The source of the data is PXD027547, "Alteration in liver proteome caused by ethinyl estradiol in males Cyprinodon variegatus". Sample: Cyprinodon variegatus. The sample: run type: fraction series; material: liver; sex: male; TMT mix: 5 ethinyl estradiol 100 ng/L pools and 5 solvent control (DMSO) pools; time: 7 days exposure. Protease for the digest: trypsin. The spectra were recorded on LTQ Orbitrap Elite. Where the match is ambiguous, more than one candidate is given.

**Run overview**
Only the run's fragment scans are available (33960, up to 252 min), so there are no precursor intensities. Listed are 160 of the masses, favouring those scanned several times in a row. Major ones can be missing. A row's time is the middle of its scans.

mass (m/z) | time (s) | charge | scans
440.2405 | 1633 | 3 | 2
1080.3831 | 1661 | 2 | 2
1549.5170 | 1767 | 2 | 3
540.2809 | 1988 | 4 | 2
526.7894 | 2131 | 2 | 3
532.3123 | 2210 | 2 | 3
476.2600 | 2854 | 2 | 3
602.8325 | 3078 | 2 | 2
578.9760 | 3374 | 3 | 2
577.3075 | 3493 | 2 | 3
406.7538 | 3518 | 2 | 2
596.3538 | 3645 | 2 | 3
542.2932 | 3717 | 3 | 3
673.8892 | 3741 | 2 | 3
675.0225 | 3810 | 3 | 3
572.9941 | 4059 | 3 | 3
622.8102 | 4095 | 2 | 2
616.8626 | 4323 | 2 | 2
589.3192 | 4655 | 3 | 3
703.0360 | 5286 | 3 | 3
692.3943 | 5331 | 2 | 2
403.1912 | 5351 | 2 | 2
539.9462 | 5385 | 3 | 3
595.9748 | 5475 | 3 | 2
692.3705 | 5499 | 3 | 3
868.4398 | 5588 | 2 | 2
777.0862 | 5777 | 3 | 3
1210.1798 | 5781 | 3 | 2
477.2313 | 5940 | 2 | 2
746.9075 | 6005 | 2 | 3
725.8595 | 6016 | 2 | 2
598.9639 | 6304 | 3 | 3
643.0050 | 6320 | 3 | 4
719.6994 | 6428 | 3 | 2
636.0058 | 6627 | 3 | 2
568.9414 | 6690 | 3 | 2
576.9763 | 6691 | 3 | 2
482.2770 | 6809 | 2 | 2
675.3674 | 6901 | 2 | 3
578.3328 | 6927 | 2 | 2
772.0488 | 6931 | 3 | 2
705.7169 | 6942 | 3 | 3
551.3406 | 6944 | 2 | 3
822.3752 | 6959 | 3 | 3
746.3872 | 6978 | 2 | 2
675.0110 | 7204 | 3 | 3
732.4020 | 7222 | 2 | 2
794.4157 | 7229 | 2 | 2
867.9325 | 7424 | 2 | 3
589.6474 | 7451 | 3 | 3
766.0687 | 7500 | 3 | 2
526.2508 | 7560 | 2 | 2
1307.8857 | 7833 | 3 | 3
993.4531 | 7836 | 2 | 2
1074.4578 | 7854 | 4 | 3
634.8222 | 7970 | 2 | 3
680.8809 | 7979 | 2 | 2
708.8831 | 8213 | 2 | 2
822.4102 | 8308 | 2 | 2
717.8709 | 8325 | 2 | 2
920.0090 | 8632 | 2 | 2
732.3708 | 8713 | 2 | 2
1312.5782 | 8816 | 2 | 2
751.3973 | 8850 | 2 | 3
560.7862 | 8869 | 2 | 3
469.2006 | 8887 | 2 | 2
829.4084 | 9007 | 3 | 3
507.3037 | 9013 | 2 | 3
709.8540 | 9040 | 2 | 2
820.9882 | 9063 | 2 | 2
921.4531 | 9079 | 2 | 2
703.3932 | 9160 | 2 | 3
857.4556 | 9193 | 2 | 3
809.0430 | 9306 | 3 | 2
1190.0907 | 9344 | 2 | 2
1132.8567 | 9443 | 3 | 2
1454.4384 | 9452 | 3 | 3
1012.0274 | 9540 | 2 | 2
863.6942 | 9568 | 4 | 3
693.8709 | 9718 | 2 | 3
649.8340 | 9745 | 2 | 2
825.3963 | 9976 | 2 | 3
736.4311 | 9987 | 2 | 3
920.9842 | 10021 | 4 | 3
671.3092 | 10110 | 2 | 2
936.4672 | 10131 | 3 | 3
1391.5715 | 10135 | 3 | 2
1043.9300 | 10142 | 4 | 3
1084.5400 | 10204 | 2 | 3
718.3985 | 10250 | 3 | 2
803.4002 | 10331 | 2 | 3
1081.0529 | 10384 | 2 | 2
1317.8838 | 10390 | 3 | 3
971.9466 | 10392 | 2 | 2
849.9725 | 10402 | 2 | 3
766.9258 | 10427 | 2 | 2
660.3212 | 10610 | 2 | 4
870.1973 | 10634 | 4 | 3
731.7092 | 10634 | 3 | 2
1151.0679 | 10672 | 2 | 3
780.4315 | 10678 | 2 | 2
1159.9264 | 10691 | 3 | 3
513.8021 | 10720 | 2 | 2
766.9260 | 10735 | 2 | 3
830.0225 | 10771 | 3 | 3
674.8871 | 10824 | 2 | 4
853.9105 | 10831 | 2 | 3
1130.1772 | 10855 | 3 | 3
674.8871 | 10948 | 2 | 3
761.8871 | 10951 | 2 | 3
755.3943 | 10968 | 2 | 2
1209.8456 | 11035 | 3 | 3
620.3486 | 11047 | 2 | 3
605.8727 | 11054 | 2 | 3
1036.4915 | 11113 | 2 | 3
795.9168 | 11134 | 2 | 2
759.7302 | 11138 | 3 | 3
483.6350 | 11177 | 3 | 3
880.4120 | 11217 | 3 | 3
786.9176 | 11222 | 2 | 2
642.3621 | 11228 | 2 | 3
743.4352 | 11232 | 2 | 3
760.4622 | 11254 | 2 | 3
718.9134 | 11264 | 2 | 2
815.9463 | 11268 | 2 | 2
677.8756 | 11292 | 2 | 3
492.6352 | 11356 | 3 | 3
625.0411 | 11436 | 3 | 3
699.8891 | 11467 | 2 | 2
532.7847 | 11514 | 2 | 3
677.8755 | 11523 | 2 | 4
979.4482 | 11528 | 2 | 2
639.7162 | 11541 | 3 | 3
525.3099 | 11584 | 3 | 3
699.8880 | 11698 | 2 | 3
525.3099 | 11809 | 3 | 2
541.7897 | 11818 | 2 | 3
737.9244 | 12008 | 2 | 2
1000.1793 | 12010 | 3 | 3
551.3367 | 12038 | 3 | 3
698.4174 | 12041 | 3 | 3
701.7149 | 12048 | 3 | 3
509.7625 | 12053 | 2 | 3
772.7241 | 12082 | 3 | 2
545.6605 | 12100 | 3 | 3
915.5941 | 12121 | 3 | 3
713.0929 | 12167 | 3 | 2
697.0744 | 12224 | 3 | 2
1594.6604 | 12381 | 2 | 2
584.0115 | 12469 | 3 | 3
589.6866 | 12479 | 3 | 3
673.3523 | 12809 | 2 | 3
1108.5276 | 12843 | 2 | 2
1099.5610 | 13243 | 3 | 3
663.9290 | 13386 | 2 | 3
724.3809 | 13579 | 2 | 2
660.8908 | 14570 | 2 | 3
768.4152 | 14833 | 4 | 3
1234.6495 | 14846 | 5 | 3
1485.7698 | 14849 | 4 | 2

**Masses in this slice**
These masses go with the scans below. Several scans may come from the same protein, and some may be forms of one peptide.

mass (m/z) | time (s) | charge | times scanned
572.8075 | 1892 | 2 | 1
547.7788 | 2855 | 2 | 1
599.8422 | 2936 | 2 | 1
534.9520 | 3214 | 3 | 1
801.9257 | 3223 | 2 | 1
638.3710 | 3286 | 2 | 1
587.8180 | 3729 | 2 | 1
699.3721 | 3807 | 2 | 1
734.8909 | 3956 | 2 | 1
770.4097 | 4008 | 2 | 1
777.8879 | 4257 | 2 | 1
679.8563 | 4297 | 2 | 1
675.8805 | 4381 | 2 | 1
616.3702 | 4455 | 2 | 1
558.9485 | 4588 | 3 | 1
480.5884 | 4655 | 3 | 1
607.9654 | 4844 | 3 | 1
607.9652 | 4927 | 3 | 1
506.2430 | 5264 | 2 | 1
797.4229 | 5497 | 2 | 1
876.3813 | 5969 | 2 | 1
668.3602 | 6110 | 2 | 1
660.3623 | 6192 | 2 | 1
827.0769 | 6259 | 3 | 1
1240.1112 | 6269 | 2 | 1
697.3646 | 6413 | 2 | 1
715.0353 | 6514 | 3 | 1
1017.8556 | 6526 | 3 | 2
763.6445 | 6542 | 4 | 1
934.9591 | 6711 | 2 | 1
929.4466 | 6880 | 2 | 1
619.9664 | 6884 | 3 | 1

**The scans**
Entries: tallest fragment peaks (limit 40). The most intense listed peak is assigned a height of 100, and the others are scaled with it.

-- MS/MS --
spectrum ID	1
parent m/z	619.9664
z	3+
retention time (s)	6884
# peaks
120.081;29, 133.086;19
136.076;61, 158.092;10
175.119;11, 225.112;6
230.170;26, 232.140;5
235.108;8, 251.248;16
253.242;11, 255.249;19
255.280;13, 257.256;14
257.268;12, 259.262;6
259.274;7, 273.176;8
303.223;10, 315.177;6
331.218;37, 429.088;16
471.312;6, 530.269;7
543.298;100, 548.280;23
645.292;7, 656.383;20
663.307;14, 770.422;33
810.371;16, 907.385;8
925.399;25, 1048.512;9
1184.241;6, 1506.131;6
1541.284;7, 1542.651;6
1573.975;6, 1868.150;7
Best match: [TMT6plex]-TPDLNYDFDTNTGR
Chance of being right: 0.99
Peak assignments: 120.081 (F immonium), 136.076 (Y immonium), 158.092 (y1-NH3), 175.119 (y1), 230.170 (tag ion), 232.140 (y2), 303.223 (a1), 315.177 (y3-H2O), 331.218 (b1), 530.269 (y5-H2O), 543.298 (b3), 548.280 (y5), 645.292 (y6-H2O), 656.383 (b4), 663.307 (y6), 770.422 (b5), 810.371 (y7), 907.385 (y8-H2O), 925.399 (y8), 1048.512 (b7)

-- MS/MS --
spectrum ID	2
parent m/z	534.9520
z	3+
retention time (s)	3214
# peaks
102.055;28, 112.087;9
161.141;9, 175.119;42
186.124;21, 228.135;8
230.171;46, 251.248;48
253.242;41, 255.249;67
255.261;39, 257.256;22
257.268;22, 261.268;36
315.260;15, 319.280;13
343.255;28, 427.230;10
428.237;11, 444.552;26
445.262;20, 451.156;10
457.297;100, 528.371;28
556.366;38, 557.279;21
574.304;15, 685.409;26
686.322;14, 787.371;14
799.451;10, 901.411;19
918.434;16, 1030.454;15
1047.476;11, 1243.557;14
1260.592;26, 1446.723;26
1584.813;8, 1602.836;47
Best match: [TMT6plex]-INVENTEENRR
Chance of being right: 0.99
Peak assignments: 102.055 (E immonium), 112.087 (R-NH3 immonium), 175.119 (y1), 230.171 (tag ion), 315.260 (a1), 343.255 (b1), 428.237 (y3-NH3), 445.262 (y3), 457.297 (b2), 528.371 (a3), 556.366 (b3), 557.279 (y4-NH3), 574.304 (y4), 685.409 (b4), 686.322 (y5-NH3), 787.371 (y6-NH3), 799.451 (b5), 901.411 (y7-NH3), 918.434 (y7), 1030.454 (y8-NH3), 1047.476 (y8), 1243.557 (y10-NH3), 1260.592 (y10), 1602.836 (prec)

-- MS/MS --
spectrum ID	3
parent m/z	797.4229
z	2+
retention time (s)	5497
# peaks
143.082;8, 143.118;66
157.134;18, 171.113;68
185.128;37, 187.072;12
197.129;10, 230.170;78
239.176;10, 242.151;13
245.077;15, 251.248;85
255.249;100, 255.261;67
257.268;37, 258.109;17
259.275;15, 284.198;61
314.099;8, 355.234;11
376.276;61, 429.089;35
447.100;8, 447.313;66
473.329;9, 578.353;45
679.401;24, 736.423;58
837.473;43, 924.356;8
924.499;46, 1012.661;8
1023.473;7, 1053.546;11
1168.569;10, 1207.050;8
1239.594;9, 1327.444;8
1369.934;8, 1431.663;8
Best match: GILAADESTGTMAK[TMT6plex]
Chance of being right: 0.99
Peak assignments: 143.082 (AA internal), 143.118 (a2), 157.134 (LA-CO internal), 171.113 (b2), 185.128 (LA internal), 187.072 (AD internal), 230.170 (tag ion), 245.077 (DE internal), 258.109 (AAD internal), 284.198 (b3), 355.234 (b4), 376.276 (y1), 447.313 (y2), 578.353 (y3), 679.401 (y4), 736.423 (y5), 837.473 (y6), 924.499 (y7), 1053.546 (y8), 1168.569 (y9)

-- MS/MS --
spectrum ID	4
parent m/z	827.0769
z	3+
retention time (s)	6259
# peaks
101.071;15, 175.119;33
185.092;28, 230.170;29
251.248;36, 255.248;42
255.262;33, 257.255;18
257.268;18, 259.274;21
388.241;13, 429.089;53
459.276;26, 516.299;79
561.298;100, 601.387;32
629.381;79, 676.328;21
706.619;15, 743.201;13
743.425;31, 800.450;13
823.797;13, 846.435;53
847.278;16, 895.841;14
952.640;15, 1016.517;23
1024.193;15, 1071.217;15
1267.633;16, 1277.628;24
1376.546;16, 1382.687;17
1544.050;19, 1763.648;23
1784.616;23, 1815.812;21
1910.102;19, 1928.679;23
Best match: [TMT6plex]-GTAGLNGTDGETTTQGLDGLSER
Chance of being right: 0.99
Peak assignments: 101.071 (Q immonium), 175.119 (y1), 230.170 (tag ion), 388.241 (b2), 459.276 (b3), 516.299 (b4), 561.298 (y5), 601.387 (a5), 629.381 (b5), 676.328 (y6), 743.425 (b6), 800.450 (b7), 846.435 (y8), 1016.517 (b9), 1277.628 (y12)

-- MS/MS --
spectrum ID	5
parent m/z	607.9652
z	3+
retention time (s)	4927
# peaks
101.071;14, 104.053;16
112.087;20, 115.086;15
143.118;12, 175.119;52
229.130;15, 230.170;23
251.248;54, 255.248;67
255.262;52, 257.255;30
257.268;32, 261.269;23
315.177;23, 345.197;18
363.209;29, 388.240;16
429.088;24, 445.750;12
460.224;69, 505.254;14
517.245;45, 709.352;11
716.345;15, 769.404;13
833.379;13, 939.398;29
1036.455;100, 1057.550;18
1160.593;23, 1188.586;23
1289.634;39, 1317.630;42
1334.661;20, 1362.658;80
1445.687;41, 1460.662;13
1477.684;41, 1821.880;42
Best match: [TMT6plex]-DN[Deamidated]GIRPSSMEQMAR
Chance of being right: 0.99
Peak assignments: 101.071 (Q immonium), 104.053 (M immonium), 112.087 (R-NH3 immonium), 175.119 (y1), 229.130 (y2-NH3), 230.170 (tag ion), 345.197 (b1), 460.224 (b2), 505.254 (y4), 517.245 (b3), 769.404 (b5-NH3), 939.398 (y8), 1036.455 (y9), 1057.550 (b8), 1160.593 (a9), 1188.586 (b9), 1289.634 (a10), 1317.630 (b10), 1362.658 (y12), 1445.687 (b11), 1460.662 (y13-NH3), 1477.684 (y13), 1821.880 (prec)

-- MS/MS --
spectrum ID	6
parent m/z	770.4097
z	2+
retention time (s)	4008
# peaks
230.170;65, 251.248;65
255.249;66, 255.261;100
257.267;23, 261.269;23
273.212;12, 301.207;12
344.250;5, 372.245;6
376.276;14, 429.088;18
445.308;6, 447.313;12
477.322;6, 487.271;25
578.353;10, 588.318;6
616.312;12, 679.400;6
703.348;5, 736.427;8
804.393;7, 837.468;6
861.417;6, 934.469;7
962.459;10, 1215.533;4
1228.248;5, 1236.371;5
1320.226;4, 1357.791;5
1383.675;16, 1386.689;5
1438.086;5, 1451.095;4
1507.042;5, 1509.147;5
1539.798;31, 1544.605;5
Against scan 3, this peptide measures about 54.03 Da lighter. Shared peaks include scan 3's y1, y2, y3, y4, y5 and y6. Shifted by that mass: scan 3's b4 to 301.207 (b1 here).
Best match: [TMT6plex]-AADESTGTMAK[TMT6plex]
Chance of being right: 0.99
Peak assignments: 230.170 (tag ion), 273.212 (a1), 301.207 (b1), 344.250 (a2), 372.245 (b2), 376.276 (y1), 447.313 (y2), 487.271 (b3), 578.353 (y3), 588.318 (a4), 616.312 (b4), 679.400 (y4), 703.348 (b5), 736.427 (y5), 804.393 (b6), 837.468 (y6), 861.417 (b7), 934.469 (a8), 962.459 (b8)

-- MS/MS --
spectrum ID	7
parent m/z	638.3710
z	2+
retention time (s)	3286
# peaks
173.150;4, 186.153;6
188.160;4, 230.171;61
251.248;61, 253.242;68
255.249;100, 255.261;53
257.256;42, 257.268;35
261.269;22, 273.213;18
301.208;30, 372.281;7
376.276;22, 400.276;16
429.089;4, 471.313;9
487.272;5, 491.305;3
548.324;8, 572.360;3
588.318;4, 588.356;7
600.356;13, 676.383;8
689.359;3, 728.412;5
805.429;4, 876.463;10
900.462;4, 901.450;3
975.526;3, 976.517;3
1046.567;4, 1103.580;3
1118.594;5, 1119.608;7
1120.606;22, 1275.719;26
Best match: [TMT6plex]-AVAEQGDK[TMT6plex]
Chance of being right: 0.99
Peak assignments: 230.171 (tag ion), 273.213 (a1), 301.208 (b1), 372.281 (a2), 376.276 (y1), 400.276 (b2), 471.313 (b3), 491.305 (y2), 548.324 (y3), 572.360 (a4), 600.356 (b4), 676.383 (y4), 728.412 (b5), 805.429 (y5), 876.463 (y6), 900.462 (b7), 975.526 (y7)

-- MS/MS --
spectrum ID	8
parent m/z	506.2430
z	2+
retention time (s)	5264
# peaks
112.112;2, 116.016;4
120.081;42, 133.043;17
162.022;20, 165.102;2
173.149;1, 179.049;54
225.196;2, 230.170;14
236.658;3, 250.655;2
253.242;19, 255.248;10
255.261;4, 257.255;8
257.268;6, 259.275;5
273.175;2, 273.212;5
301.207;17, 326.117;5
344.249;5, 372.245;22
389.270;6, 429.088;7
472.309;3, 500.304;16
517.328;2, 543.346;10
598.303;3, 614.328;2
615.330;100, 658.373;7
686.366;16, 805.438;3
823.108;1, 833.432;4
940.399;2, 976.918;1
Best match: [TMT6plex]-AAQDAFC[Carbamidomethyl]
Chance of being right: 0.99
Peak assignments: 120.081 (F immonium), 133.043 (C(cam) immonium), 179.049 (y1), 230.170 (tag ion), 273.212 (a1), 301.207 (b1), 326.117 (y2), 344.249 (a2), 372.245 (b2), 472.309 (a3), 500.304 (b3), 598.303 (b4-NH3), 615.330 (b4), 658.373 (a5), 686.366 (b5), 805.438 (a6), 833.432 (b6)

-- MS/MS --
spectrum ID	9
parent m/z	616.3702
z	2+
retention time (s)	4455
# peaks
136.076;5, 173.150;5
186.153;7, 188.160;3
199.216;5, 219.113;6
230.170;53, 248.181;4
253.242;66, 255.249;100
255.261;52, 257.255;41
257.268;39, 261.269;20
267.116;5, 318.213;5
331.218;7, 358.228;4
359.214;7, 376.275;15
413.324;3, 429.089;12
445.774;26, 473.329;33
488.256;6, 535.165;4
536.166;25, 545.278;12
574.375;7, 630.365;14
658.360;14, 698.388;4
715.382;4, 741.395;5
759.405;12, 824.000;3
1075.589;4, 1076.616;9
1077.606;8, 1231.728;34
Best match: [TMT6plex]-EEGLTPK[TMT6plex]
Chance of being right: 0.85
Competing matches: anything else [0.15]
Peak assignments: 230.170 (tag ion), 331.218 (a1), 359.214 (b1), 376.275 (y1), 473.329 (y2), 488.256 (b2), 545.278 (b3), 574.375 (y3), 630.365 (a4), 658.360 (b4), 741.395 (b5-H2O), 759.405 (b5), 1231.728 (prec)

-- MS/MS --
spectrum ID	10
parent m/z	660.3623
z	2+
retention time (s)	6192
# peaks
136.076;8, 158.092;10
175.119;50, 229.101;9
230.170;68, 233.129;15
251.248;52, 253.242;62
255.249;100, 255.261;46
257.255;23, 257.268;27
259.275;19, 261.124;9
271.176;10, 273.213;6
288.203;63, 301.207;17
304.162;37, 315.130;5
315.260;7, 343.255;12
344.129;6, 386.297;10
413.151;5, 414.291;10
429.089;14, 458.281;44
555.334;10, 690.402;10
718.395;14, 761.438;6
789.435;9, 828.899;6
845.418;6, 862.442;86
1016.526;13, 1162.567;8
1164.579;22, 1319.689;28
Best match: [TMT6plex]-LDPYAQDLR
Chance of being right: 0.95
Peak assignments: 136.076 (Y immonium), 158.092 (y1-NH3), 175.119 (y1), 230.170 (tag ion), 271.176 (y2-NH3), 288.203 (y2), 315.130 (AQD internal), 315.260 (a1), 343.255 (b1), 458.281 (b2), 555.334 (b3), 690.402 (a4), 718.395 (b4), 761.438 (a5), 789.435 (b5), 845.418 (y7-NH3), 862.442 (y7)

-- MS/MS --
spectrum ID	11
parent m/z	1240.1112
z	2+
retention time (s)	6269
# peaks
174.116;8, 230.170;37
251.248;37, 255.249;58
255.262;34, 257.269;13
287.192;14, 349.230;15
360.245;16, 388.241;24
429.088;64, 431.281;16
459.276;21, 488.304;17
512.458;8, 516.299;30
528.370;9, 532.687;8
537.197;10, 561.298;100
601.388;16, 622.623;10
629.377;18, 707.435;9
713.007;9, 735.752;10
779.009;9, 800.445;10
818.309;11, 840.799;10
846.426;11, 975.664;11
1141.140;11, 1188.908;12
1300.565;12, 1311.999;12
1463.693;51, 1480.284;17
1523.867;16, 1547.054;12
The same neutral mass as scan 4, at another charge and at about the same time. Shared peaks include scan 4's b2, b3, b4, b5, b7, y5 and y8.
Best match: [TMT6plex]-GTAGLNGTDGETTTQGLDGLSER
Chance of being right: 0.90
Peak assignments: 230.170 (tag ion), 287.192 (b1), 360.245 (a2), 388.241 (b2), 431.281 (a3), 459.276 (b3), 488.304 (a4), 516.299 (b4), 561.298 (y5), 601.388 (a5), 629.377 (b5), 800.445 (b7), 846.426 (y8), 1463.693 (y14)

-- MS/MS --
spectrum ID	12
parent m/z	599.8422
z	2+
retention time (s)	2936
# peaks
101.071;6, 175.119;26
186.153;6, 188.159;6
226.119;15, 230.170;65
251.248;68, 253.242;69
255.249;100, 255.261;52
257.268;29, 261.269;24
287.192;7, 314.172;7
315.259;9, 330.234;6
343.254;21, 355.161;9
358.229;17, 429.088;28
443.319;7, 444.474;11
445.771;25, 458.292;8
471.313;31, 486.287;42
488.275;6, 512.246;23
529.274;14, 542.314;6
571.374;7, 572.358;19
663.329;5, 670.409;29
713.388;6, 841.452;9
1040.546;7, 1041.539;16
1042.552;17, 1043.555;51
Best match: [TMT6plex]-QQIAPQER
Chance of being right: 0.55
Competing matches: anything else [0.45]
Peak assignments: 101.071 (Q immonium), 175.119 (y1), 230.170 (tag ion), 330.234 (a1), 355.161 (PQE internal), 358.229 (b1), 458.292 (a2), 486.287 (b2), 512.246 (y4-NH3), 529.274 (y4), 571.374 (a3), 670.409 (b4), 713.388 (y6), 841.452 (y7)

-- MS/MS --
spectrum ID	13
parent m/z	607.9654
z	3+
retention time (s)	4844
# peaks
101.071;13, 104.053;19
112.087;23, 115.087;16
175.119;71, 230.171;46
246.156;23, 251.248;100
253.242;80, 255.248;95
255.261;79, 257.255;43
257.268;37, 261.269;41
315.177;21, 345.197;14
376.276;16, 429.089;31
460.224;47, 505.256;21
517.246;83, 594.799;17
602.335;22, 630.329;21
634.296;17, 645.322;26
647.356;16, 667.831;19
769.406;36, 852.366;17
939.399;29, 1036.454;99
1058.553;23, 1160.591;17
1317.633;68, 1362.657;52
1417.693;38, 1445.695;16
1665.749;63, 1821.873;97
Same precursor as scan 5. The peaks in common include that scan's b3, b10, b11, y1, y4, y8, y9 and y12.
Best match: [TMT6plex]-DN[Deamidated]GIRPSSMEQMAR
Chance of being right: 0.99
Peak assignments: 101.071 (Q immonium), 104.053 (M immonium), 112.087 (R-NH3 immonium), 175.119 (y1), 230.171 (tag ion), 246.156 (y2), 345.197 (b1), 460.224 (b2), 505.256 (y4), 517.246 (b3), 594.799 (b9(2+)), 602.335 (a4), 630.329 (b4), 634.296 (y5), 769.406 (b5-NH3), 852.366 (y7), 939.399 (y8), 1036.454 (y9), 1317.633 (b10), 1362.657 (y12), 1417.693 (a11), 1445.695 (b11), 1821.873 (prec)

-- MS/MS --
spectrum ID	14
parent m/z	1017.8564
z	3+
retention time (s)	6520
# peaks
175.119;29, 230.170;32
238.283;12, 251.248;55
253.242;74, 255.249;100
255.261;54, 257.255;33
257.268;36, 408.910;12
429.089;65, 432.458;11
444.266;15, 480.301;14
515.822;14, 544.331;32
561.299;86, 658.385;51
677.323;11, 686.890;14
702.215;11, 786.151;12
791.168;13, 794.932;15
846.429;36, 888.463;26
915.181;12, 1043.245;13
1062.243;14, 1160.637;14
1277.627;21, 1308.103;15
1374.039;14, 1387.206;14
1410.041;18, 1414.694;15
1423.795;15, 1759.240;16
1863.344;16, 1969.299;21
Compared with scan 4, this peptide measures about 572.34 Da heavier. Shared peaks include scan 4's y1, y5, y8 and y12.
Best match: [TMT6plex]-VDK[TMT6plex]GTAGLN[Deamidated]GTDGETTTQGLDGLSER
Chance of being right: 0.90
Peak assignments: 175.119 (y1), 230.170 (tag ion), 444.266 (b2), 480.301 (b5(2+)), 515.822 (b6(2+)), 544.331 (b7(2+)), 561.299 (y5), 658.385 (b9(2+)), 686.890 (b10(2+)), 794.932 (b12(2+)), 846.429 (y8), 1277.627 (y12)

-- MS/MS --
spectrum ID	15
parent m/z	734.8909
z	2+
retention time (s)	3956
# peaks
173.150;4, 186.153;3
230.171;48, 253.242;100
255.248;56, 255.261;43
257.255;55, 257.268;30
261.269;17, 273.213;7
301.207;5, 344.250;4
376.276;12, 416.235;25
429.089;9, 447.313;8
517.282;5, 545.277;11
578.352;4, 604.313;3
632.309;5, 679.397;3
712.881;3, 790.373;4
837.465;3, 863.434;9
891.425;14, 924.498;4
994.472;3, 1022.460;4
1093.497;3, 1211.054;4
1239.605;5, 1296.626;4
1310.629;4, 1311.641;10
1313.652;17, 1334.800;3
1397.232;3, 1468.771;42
Compared with scan 6, the neutral mass is about 71.04 Da lighter. Recurring here: scan 6's b1, y1, y2, y3, y4 and y6. Shifted by that mass: that scan's b3 to 416.235 (b2 here), b4 to 545.277 (b3 here), b5 to 632.309 (b4 here), b7 to 790.373 (b6 here), b8 to 891.425 (b7 here).
Best match: [TMT6plex]-ADESTGTMAK[TMT6plex]
Chance of being right: 0.99
Peak assignments: 230.171 (tag ion), 273.213 (a1), 301.207 (b1), 376.276 (y1), 416.235 (b2), 447.313 (y2), 517.282 (a3), 545.277 (b3), 578.352 (y3), 604.313 (a4), 632.309 (b4), 679.397 (y4), 790.373 (b6), 837.465 (y6), 863.434 (a7), 891.425 (b7), 924.498 (y7), 994.472 (a8), 1022.460 (b8), 1093.497 (b9), 1468.771 (prec)

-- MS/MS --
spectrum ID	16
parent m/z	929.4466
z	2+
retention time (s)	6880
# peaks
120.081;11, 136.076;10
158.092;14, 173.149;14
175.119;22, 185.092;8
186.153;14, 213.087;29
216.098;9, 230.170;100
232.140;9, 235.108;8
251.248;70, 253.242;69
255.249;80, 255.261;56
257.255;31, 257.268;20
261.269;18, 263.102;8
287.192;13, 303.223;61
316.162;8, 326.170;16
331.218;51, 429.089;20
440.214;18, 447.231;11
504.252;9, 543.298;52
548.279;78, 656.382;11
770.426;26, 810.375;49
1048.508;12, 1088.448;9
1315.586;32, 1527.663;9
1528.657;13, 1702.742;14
The same neutral mass as scan 1, in a different charge state and at about the same time. Recurring here: scan 1's b3, b4, b5, b7, y1, y2, y5 and y7.
Best match: [TMT6plex]-TPDLNYDFDTNTGR
Chance of being right: 0.99
Peak assignments: 120.081 (F immonium), 136.076 (Y immonium), 158.092 (y1-NH3), 175.119 (y1), 185.092 (PD-CO internal), 213.087 (PD internal), 216.098 (TN internal), 230.170 (tag ion), 232.140 (y2), 235.108 (DF-CO internal), 263.102 (DF internal), 303.223 (a1), 316.162 (y3-NH3), 326.170 (PDL internal), 331.218 (b1), 440.214 (PDLN internal), 447.231 (y4), 543.298 (b3), 548.279 (y5), 656.382 (b4), 770.426 (b5), 810.375 (y7), 1048.508 (b7), 1315.586 (y11), 1527.663 (y13), 1528.657 (y13 M+1)

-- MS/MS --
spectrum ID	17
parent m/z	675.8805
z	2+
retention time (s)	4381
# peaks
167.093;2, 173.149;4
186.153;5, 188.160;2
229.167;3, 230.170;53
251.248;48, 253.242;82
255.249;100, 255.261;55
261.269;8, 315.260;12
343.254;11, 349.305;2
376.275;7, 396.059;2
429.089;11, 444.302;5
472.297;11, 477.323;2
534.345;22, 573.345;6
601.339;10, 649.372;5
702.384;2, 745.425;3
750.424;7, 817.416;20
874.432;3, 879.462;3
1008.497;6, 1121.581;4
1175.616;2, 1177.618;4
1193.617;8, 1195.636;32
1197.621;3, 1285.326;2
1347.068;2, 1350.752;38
Best match: [TMT6plex]-IEQ[Deamidated]TDGTK[TMT6plex]
Chance of being right: 0.40
Competing matches: [TMT6plex]-IEQ[Deamidated]DTGTK[TMT6plex] [0.30]; anything else [0.30]
Peak assignments (first sequence): 230.170 (tag ion), 315.260 (a1), 343.254 (b1), 376.275 (y1), 444.302 (a2), 472.297 (b2), 477.323 (y2), 534.345 (y3), 573.345 (a3), 601.339 (b3), 649.372 (y4), 702.384 (b4), 750.424 (y5), 817.416 (b5), 874.432 (b6), 879.462 (y6), 1008.497 (y7), 1350.752 (prec)

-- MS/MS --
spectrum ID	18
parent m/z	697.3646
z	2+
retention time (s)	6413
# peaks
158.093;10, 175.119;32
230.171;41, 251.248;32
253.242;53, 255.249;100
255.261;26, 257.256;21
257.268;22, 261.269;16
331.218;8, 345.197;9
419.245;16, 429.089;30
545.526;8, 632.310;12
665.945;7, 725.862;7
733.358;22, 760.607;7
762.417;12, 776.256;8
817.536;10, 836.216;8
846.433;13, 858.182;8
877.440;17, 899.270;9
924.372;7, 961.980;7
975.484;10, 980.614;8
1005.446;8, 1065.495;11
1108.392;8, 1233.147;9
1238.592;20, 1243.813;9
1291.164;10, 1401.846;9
Best match: [TMT6plex]-TADDTLEMIR
Chance of being right: 0.99
Peak assignments: 158.093 (y1-NH3), 175.119 (y1), 230.171 (tag ion), 331.218 (b1), 419.245 (y3), 632.310 (b4), 733.358 (b5), 762.417 (y6), 877.440 (y7), 975.484 (b7)

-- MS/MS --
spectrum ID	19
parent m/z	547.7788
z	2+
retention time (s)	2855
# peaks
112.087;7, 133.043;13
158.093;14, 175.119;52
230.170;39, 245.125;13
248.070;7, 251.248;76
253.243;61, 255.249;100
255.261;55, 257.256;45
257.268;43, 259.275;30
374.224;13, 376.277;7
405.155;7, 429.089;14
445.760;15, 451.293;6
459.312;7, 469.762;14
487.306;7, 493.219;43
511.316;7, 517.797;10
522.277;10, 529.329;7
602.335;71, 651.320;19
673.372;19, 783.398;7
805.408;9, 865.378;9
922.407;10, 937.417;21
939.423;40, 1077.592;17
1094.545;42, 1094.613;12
Best match: [TMT6plex]-GSIDAC[Carbamidomethyl]SR
Chance of being right: 0.99
Peak assignments: 112.087 (R-NH3 immonium), 133.043 (C(cam) immonium), 158.093 (y1-NH3), 175.119 (y1), 230.170 (tag ion), 245.125 (y2-NH3), 374.224 (b2), 405.155 (y3-NH3), 459.312 (a3), 487.306 (b3), 493.219 (y4), 602.335 (b4), 673.372 (b5), 1094.545 (prec)

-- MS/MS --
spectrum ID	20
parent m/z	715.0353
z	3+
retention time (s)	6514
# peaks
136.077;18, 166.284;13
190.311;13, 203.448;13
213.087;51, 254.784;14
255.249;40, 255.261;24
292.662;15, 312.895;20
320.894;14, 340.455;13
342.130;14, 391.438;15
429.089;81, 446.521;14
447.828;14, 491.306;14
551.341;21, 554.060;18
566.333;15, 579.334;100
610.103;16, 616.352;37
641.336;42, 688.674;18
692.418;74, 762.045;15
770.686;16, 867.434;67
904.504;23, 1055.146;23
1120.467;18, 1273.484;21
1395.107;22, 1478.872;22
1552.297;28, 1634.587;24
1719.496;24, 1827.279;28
Best match: [TMT6plex]-VSYIPDETAAPEGPPTGGR
Chance of being right: 0.90
Peak assignments: 136.077 (Y immonium), 292.662 (y6(2+)), 342.130 (PDE internal), 551.341 (a3), 579.334 (b3), 641.336 (y7), 692.418 (b4), 867.434 (y9), 904.504 (b6)

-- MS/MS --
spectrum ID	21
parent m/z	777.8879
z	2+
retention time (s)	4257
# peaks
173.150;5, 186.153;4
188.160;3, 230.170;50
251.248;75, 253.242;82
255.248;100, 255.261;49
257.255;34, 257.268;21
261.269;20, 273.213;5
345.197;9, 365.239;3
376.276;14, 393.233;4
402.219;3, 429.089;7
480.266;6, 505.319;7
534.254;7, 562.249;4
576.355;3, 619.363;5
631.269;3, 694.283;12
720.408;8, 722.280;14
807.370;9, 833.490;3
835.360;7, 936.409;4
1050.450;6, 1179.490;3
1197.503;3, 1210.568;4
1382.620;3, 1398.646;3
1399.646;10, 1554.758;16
Best match: [TMT6plex]-DGC[Carbamidomethyl]C[Carbamidomethyl]LTNEK[TMT6plex]
Chance of being right: 0.99
Peak assignments: 230.170 (tag ion), 345.197 (b1), 376.276 (y1), 402.219 (b2), 505.319 (y2), 534.254 (a3), 562.249 (b3), 619.363 (y3), 694.283 (a4), 720.408 (y4), 722.280 (b4), 807.370 (a5), 833.490 (y5), 835.360 (b5), 936.409 (b6), 1050.450 (b7), 1179.490 (b8), 1210.568 (y8), 1554.758 (prec)

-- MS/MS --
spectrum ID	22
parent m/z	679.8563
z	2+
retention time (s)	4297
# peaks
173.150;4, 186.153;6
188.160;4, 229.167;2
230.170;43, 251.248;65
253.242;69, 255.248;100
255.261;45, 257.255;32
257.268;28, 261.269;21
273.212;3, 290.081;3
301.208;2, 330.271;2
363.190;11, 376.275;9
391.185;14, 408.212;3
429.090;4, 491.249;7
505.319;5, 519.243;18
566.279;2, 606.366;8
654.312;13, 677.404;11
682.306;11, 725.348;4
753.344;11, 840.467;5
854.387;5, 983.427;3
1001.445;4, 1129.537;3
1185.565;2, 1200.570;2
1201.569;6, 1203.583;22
Best match: [TMT6plex]-C[Carbamidomethyl]Q[Deamidated]YATEK[TMT6plex]
Chance of being right: 0.99
Peak assignments: 230.170 (tag ion), 376.275 (y1), 491.249 (a2), 505.319 (y2), 519.243 (b2), 606.366 (y3), 654.312 (a3), 677.404 (y4), 682.306 (b3), 725.348 (a4), 753.344 (b4), 840.467 (y5), 854.387 (b5), 983.427 (b6)

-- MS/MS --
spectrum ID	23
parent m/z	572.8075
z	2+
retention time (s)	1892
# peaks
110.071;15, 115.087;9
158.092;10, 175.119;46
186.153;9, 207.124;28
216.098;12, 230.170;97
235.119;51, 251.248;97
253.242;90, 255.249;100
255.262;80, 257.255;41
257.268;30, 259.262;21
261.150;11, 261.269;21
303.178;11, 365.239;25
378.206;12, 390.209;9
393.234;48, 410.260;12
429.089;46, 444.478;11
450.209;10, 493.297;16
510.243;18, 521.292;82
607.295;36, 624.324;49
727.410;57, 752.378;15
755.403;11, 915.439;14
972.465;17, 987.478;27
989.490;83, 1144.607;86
Best match: [TMT6plex]-YQPHSQR
Chance of being right: 0.99
Peak assignments: 110.071 (H immonium), 158.092 (y1-NH3), 175.119 (y1), 230.170 (tag ion), 303.178 (y2), 365.239 (a1), 378.206 (b4(2+)), 390.209 (y3), 393.234 (b1), 450.209 (QPHS internal), 493.297 (a2), 510.243 (y4-NH3), 521.292 (b2), 607.295 (y5-NH3), 624.324 (y5), 727.410 (a4), 752.378 (y6), 755.403 (b4), 1144.607 (prec)

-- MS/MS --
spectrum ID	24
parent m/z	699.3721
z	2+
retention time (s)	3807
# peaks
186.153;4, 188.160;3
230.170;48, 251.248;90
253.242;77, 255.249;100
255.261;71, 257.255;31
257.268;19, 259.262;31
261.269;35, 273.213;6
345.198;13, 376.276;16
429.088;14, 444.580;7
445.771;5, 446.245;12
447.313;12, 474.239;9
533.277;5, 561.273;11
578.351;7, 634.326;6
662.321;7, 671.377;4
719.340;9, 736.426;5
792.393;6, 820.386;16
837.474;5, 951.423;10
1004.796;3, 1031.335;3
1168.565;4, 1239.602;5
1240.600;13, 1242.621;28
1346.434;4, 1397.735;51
Relative to scan 15, the neutral mass is about 71.04 Da lighter. The peaks in common include that scan's y1, y2, y3 and y6. Moved by the same mass: scan 15's b2 to 345.198 (b1 here), b3 to 474.239 (b2 here), b4 to 561.273 (b3 here), b6 to 719.340 (b5 here), b7 to 820.386 (b6 here).
Best match: [TMT6plex]-DESTGTMAK[TMT6plex]
Chance of being right: 0.99
Peak assignments: 230.170 (tag ion), 345.198 (b1), 376.276 (y1), 446.245 (a2), 447.313 (y2), 474.239 (b2), 533.277 (a3), 561.273 (b3), 578.351 (y3), 634.326 (a4), 662.321 (b4), 719.340 (b5), 736.426 (y5), 792.393 (a6), 820.386 (b6), 837.474 (y6), 951.423 (b7), 1397.735 (prec)

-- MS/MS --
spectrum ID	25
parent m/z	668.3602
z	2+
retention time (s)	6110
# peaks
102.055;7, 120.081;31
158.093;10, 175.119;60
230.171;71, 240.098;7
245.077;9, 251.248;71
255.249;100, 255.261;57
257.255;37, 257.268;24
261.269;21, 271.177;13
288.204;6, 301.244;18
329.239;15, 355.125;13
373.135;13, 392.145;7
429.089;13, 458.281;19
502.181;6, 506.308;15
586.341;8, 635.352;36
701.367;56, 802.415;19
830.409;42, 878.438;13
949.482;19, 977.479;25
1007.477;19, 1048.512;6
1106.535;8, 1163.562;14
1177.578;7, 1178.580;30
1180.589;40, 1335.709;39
Best match: [TMT6plex]-VEQDEFALR
Chance of being right: 0.99
Peak assignments: 102.055 (E immonium), 120.081 (F immonium), 158.093 (y1-NH3), 175.119 (y1), 230.171 (tag ion), 271.177 (y2-NH3), 288.204 (y2), 301.244 (a1), 329.239 (b1), 355.125 (EQD-H2O internal), 373.135 (EQD internal), 392.145 (DEF internal), 458.281 (b2), 502.181 (EQDE internal), 506.308 (y4), 586.341 (b3), 635.352 (y5), 701.367 (b4), 802.415 (a5), 830.409 (b5), 878.438 (y7), 949.482 (a6), 977.479 (b6), 1007.477 (y8), 1048.512 (b7), 1335.709 (prec)

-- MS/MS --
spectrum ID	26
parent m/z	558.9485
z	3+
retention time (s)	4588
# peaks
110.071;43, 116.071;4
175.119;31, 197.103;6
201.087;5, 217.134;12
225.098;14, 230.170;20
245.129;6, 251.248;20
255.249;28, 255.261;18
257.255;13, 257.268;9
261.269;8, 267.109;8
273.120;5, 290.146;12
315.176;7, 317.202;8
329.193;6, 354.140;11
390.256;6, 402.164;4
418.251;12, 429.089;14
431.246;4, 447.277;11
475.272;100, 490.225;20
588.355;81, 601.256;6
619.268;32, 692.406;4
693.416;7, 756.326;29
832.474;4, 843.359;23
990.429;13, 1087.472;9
Best match: [TMT6plex]-STGIPFSHEAEDR
Chance of being right: 0.99
Peak assignments: 110.071 (H immonium), 175.119 (y1), 197.103 (SH-CO internal), 201.087 (EA internal), 217.134 (PF-CO internal), 225.098 (SH internal), 230.170 (tag ion), 245.129 (PF internal), 267.109 (HE internal), 273.120 (y2-NH3), 290.146 (y2), 317.202 (b1), 354.140 (SHE internal), 390.256 (a2), 402.164 (y3-NH3), 418.251 (b2), 447.277 (a3), 475.272 (b3), 490.225 (y4), 588.355 (b4), 601.256 (y5-H2O), 619.268 (y5), 756.326 (y6), 832.474 (b6), 843.359 (y7), 990.429 (y8), 1087.472 (y9)

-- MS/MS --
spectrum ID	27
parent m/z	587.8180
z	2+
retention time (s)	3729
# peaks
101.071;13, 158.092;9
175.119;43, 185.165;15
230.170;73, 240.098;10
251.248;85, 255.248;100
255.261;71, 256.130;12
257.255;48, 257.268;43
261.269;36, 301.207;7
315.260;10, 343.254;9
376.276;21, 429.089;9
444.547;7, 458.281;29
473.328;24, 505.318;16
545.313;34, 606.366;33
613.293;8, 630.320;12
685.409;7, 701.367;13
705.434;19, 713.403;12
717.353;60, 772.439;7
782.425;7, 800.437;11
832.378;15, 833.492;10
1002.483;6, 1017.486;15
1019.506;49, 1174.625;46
Best match: [TMT6plex]-LDSPASAER
Chance of being right: 0.99
Peak assignments: 158.092 (y1-NH3), 175.119 (y1), 230.170 (tag ion), 256.130 (SPA internal), 315.260 (a1), 343.254 (b1), 458.281 (b2), 545.313 (b3), 613.293 (y6-NH3), 630.320 (y6), 685.409 (a5), 713.403 (b5), 717.353 (y7), 772.439 (a6), 782.425 (b6-H2O), 800.437 (b6), 832.378 (y8), 1174.625 (prec)

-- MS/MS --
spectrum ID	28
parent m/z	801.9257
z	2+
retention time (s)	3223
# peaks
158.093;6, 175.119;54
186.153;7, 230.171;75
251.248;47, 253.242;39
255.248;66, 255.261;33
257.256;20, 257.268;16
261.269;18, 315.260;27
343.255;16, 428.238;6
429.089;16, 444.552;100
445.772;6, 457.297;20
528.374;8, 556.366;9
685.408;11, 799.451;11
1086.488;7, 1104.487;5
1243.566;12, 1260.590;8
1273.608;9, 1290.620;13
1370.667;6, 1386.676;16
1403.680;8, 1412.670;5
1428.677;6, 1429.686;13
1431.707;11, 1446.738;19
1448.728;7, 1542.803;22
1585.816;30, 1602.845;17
The same neutral mass as scan 2, at another charge and at about the same time. Shared peaks include that scan's b1, b2, b3, b4, b5, y1 and y10.
Best match: [TMT6plex]-INVENTEENRR
Chance of being right: 0.99
Peak assignments: 158.093 (y1-NH3), 175.119 (y1), 230.171 (tag ion), 315.260 (a1), 343.255 (b1), 428.238 (y3-NH3), 457.297 (b2), 528.374 (a3), 556.366 (b3), 685.408 (b4), 799.451 (b5), 1243.566 (y10-NH3), 1260.590 (y10), 1602.845 (prec)

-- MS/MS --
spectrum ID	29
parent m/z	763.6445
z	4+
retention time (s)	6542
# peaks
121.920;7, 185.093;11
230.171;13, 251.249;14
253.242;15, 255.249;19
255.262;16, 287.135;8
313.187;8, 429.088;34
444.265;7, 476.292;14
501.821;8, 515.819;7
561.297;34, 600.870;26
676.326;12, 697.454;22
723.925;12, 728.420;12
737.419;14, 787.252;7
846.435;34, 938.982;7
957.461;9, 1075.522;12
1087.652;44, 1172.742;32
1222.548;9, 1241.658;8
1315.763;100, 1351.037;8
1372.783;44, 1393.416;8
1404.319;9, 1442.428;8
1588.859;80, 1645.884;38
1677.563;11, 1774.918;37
The same neutral mass as scan 14, at another charge and at about the same time. Shared peaks include scan 14's b2, b6(2+), y5 and y8.
Best match: [TMT6plex]-VDK[TMT6plex]GTAGLN[Deamidated]GTDGETTTQGLDGLSER
Chance of being right: 0.95
Peak assignments: 230.171 (tag ion), 287.135 (y2-NH3), 444.265 (b2), 515.819 (b6(2+)), 561.297 (y5), 600.870 (b8(2+)), 676.326 (y6), 728.420 (b11-H2O(2+)), 737.419 (b11(2+)), 846.435 (y8), 957.461 (y9-NH3), 1087.652 (b7), 1315.763 (b9), 1372.783 (b10), 1588.859 (b12), 1645.884 (b13), 1774.918 (b14)

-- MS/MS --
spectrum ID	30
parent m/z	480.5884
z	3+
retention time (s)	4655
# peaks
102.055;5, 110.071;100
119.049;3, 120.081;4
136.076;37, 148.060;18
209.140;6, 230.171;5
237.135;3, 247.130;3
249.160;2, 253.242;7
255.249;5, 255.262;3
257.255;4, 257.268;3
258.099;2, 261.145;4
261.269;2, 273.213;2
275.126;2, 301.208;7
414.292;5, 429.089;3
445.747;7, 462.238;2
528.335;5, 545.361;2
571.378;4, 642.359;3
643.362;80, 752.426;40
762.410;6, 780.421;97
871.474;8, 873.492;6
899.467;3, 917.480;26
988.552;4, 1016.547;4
Best match: [TMT6plex]-ALNDHHVYLE
Chance of being right: 0.99
Peak assignments: 102.055 (E immonium), 110.071 (H immonium), 136.076 (Y immonium), 148.060 (y1), 209.140 (HV-CO internal), 230.171 (tag ion), 237.135 (HV internal), 247.130 (HH-CO internal), 261.145 (y2), 273.213 (a1), 275.126 (HH internal), 301.208 (b1), 414.292 (b2), 528.335 (b3), 643.362 (b4), 752.426 (a5), 762.410 (b5-H2O), 780.421 (b5), 899.467 (b6-H2O), 917.480 (b6), 988.552 (a7), 1016.547 (b7)

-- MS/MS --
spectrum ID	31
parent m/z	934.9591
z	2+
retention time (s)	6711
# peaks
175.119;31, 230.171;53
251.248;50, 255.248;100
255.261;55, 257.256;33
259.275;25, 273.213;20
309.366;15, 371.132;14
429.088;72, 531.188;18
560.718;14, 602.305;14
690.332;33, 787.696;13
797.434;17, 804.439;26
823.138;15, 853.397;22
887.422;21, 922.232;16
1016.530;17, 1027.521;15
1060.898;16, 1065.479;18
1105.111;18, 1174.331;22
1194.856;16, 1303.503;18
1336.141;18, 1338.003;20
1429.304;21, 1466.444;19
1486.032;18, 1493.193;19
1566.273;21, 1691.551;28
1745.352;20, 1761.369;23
Best match: [TMT6plex]-AMEEYPDSC[Carbamidomethyl]AVLVR
Chance of being right: 0.90
Peak assignments: 175.119 (y1), 230.171 (tag ion), 273.213 (a1), 690.332 (b4), 804.439 (y7), 853.397 (b5), 1016.530 (y9), 1065.479 (b7)

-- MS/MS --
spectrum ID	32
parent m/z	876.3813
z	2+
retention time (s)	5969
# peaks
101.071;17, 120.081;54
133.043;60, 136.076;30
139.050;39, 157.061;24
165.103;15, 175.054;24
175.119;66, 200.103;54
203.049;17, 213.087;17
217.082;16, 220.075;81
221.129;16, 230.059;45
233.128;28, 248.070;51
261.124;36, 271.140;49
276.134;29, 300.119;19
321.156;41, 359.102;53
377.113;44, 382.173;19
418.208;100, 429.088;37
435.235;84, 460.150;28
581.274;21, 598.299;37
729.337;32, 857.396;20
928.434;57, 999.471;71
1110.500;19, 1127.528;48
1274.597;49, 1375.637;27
Best match: C[Carbamidomethyl]SETFQAAQMYPYR
Chance of being right: 0.99
Peak assignments: 101.071 (Q immonium), 120.081 (F immonium), 133.043 (a1), 136.076 (Y immonium), 175.119 (y1), 200.103 (QA internal), 217.082 (SE internal), 220.075 (a2), 230.059 (b2-H2O), 233.128 (YP-CO internal), 248.070 (b2), 261.124 (YP internal), 271.140 (QAA internal), 276.134 (FQ internal), 321.156 (y2-NH3), 359.102 (b3-H2O), 377.113 (b3), 418.208 (y3-NH3), 435.235 (y3), 460.150 (b4-H2O), 581.274 (y4-NH3), 598.299 (y4), 729.337 (y5), 857.396 (y6), 928.434 (y7), 999.471 (y8), 1110.500 (y9-NH3), 1127.528 (y9), 1274.597 (y10), 1375.637 (y11)

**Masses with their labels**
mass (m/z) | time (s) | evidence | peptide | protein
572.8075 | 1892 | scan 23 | [TMT6plex]-YQPHSQR | Xanthine dehydrogenase/oxidase (A0A3Q2CXN6)
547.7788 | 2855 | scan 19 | [TMT6plex]-GSIDAC[Carbamidomethyl]SR | Insulin-like growth factor 2 mRNA-binding protein 3 (A0A3Q2FP62)
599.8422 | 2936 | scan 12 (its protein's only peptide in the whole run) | [TMT6plex]-QQIAPQER (uncertain) | Acylglycerol kinase, mitochondrial (A0A3Q2FH24), if the peptide is right (rests on one peptide)
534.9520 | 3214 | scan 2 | [TMT6plex]-INVENTEENRR | Fructose-bisphosphate aldolase (A0A3Q2GRH8)
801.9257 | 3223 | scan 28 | [TMT6plex]-INVENTEENRR | Fructose-bisphosphate aldolase (A0A3Q2GRH8)
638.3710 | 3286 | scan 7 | [TMT6plex]-AVAEQGDK[TMT6plex] | Methionine--tRNA ligase, cytoplasmic (A0A3Q2GFU8)
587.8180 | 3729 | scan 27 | [TMT6plex]-LDSPASAER | Xanthine dehydrogenase/oxidase (A0A3Q2CXN6)
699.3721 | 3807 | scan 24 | [TMT6plex]-DESTGTMAK[TMT6plex] | Fructose-bisphosphate aldolase (A0A3Q2GRH8)
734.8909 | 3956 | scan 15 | [TMT6plex]-ADESTGTMAK[TMT6plex] | Fructose-bisphosphate aldolase (A0A3Q2GRH8)
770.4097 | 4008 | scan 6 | [TMT6plex]-AADESTGTMAK[TMT6plex] | Fructose-bisphosphate aldolase (A0A3Q2GRH8)
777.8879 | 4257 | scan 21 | [TMT6plex]-DGC[Carbamidomethyl]C[Carbamidomethyl]LTNEK[TMT6plex] | Xanthine dehydrogenase/oxidase (A0A3Q2CXN6)
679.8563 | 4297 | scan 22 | [TMT6plex]-C[Carbamidomethyl]Q[Deamidated]YATEK[TMT6plex] | Fructose-bisphosphate aldolase (A0A3Q2GRH8)
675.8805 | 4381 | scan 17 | [TMT6plex]-IEQ[Deamidated]TDGTK[TMT6plex] (only a guess) | -
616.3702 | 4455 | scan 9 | [TMT6plex]-EEGLTPK[TMT6plex] | Methionine--tRNA ligase, cytoplasmic (A0A3Q2GFU8)
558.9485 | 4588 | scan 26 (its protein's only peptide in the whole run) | [TMT6plex]-STGIPFSHEAEDR | Alkylglycerone-phosphate synthase (A0A3Q2DNR7) (rests on one peptide)
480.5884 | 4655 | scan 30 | [TMT6plex]-ALNDHHVYLE | Fructose-bisphosphate aldolase (A0A3Q2GRH8)
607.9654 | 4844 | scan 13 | [TMT6plex]-DN[Deamidated]GIRPSSMEQMAR | Trifunctional enzyme subunit beta, mitochondrial (A0A3Q2EGP0)
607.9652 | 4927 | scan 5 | [TMT6plex]-DN[Deamidated]GIRPSSMEQMAR | Trifunctional enzyme subunit beta, mitochondrial (A0A3Q2EGP0)
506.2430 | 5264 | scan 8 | [TMT6plex]-AAQDAFC[Carbamidomethyl] | Fructose-bisphosphate aldolase (A0A3Q2GRH8)
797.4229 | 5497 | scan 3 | GILAADESTGTMAK[TMT6plex] | Fructose-bisphosphate aldolase (A0A3Q2GRH8)
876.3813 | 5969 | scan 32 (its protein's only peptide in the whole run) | C[Carbamidomethyl]SETFQAAQMYPYR | C-factor-like (A0A3Q2CLN1) (rests on one peptide)
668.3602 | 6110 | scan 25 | [TMT6plex]-VEQDEFALR | Trifunctional enzyme subunit beta, mitochondrial (A0A3Q2EGP0)
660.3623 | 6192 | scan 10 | [TMT6plex]-LDPYAQDLR | Apolipoprotein A-IV-like (A0A3Q2G1N4)
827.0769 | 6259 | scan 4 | [TMT6plex]-GTAGLNGTDGETTTQGLDGLSER | Fructose-bisphosphate aldolase (A0A3Q2GRH8)
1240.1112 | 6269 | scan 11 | [TMT6plex]-GTAGLNGTDGETTTQGLDGLSER | Fructose-bisphosphate aldolase (A0A3Q2GRH8)
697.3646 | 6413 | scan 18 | [TMT6plex]-TADDTLEMIR | Apolipoprotein A-IV-like (A0A3Q2G1N4)
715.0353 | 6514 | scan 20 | [TMT6plex]-VSYIPDETAAPEGPPTGGR | Insulin-like growth factor 2 mRNA-binding protein 3 (A0A3Q2FP62)
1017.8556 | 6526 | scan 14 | [TMT6plex]-VDK[TMT6plex]GTAGLN[Deamidated]GTDGETTTQGLDGLSER | Fructose-bisphosphate aldolase (A0A3Q2GRH8)
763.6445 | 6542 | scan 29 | [TMT6plex]-VDK[TMT6plex]GTAGLN[Deamidated]GTDGETTTQGLDGLSER | Fructose-bisphosphate aldolase (A0A3Q2GRH8)
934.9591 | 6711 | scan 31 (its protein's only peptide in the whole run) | [TMT6plex]-AMEEYPDSC[Carbamidomethyl]AVLVR | APIP (rests on one peptide)
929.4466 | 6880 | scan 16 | [TMT6plex]-TPDLNYDFDTNTGR | Xanthine dehydrogenase/oxidase (A0A3Q2CXN6)
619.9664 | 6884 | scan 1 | [TMT6plex]-TPDLNYDFDTNTGR | Xanthine dehydrogenase/oxidase (A0A3Q2CXN6)

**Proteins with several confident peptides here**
- Scans 1, 16, 21, 23 and 27: 4 peptides of Xanthine dehydrogenase/oxidase (A0A3Q2CXN6). These scans cover residues 69-75, 187-195, 1152-1165 and 1310-1318 of its 1346 residues.
- Scans 2, 3, 4, 6, 8, 11, 14, 15, 22, 24, 28, 29 and 30: 10 peptides of Fructose-bisphosphate aldolase (A0A3Q2GRH8). These scans cover residues 29-42, 47-57, 109-134, 202-208, 216-225 and 323-329 of its 364 residues.
- Scans 5, 13 and 25: 2 peptides of Trifunctional enzyme subunit beta, mitochondrial (A0A3Q2EGP0). These scans cover residues 178-186 and 217-230 of its 339 residues.
- Scans 7 and 9: 2 peptides of Methionine--tRNA ligase, cytoplasmic (A0A3Q2GFU8). These scans cover residues 324-330 and 861-868 of its 914 residues.
- Scans 10 and 18: 2 peptides of Apolipoprotein A-IV-like (A0A3Q2G1N4). These scans cover residues 46-55 and 233-241 of its 255 residues.
- Scans 19 and 20: 2 peptides of Insulin-like growth factor 2 mRNA-binding protein 3 (A0A3Q2FP62). These scans cover residues 104-122 and 283-290 of its 536 residues.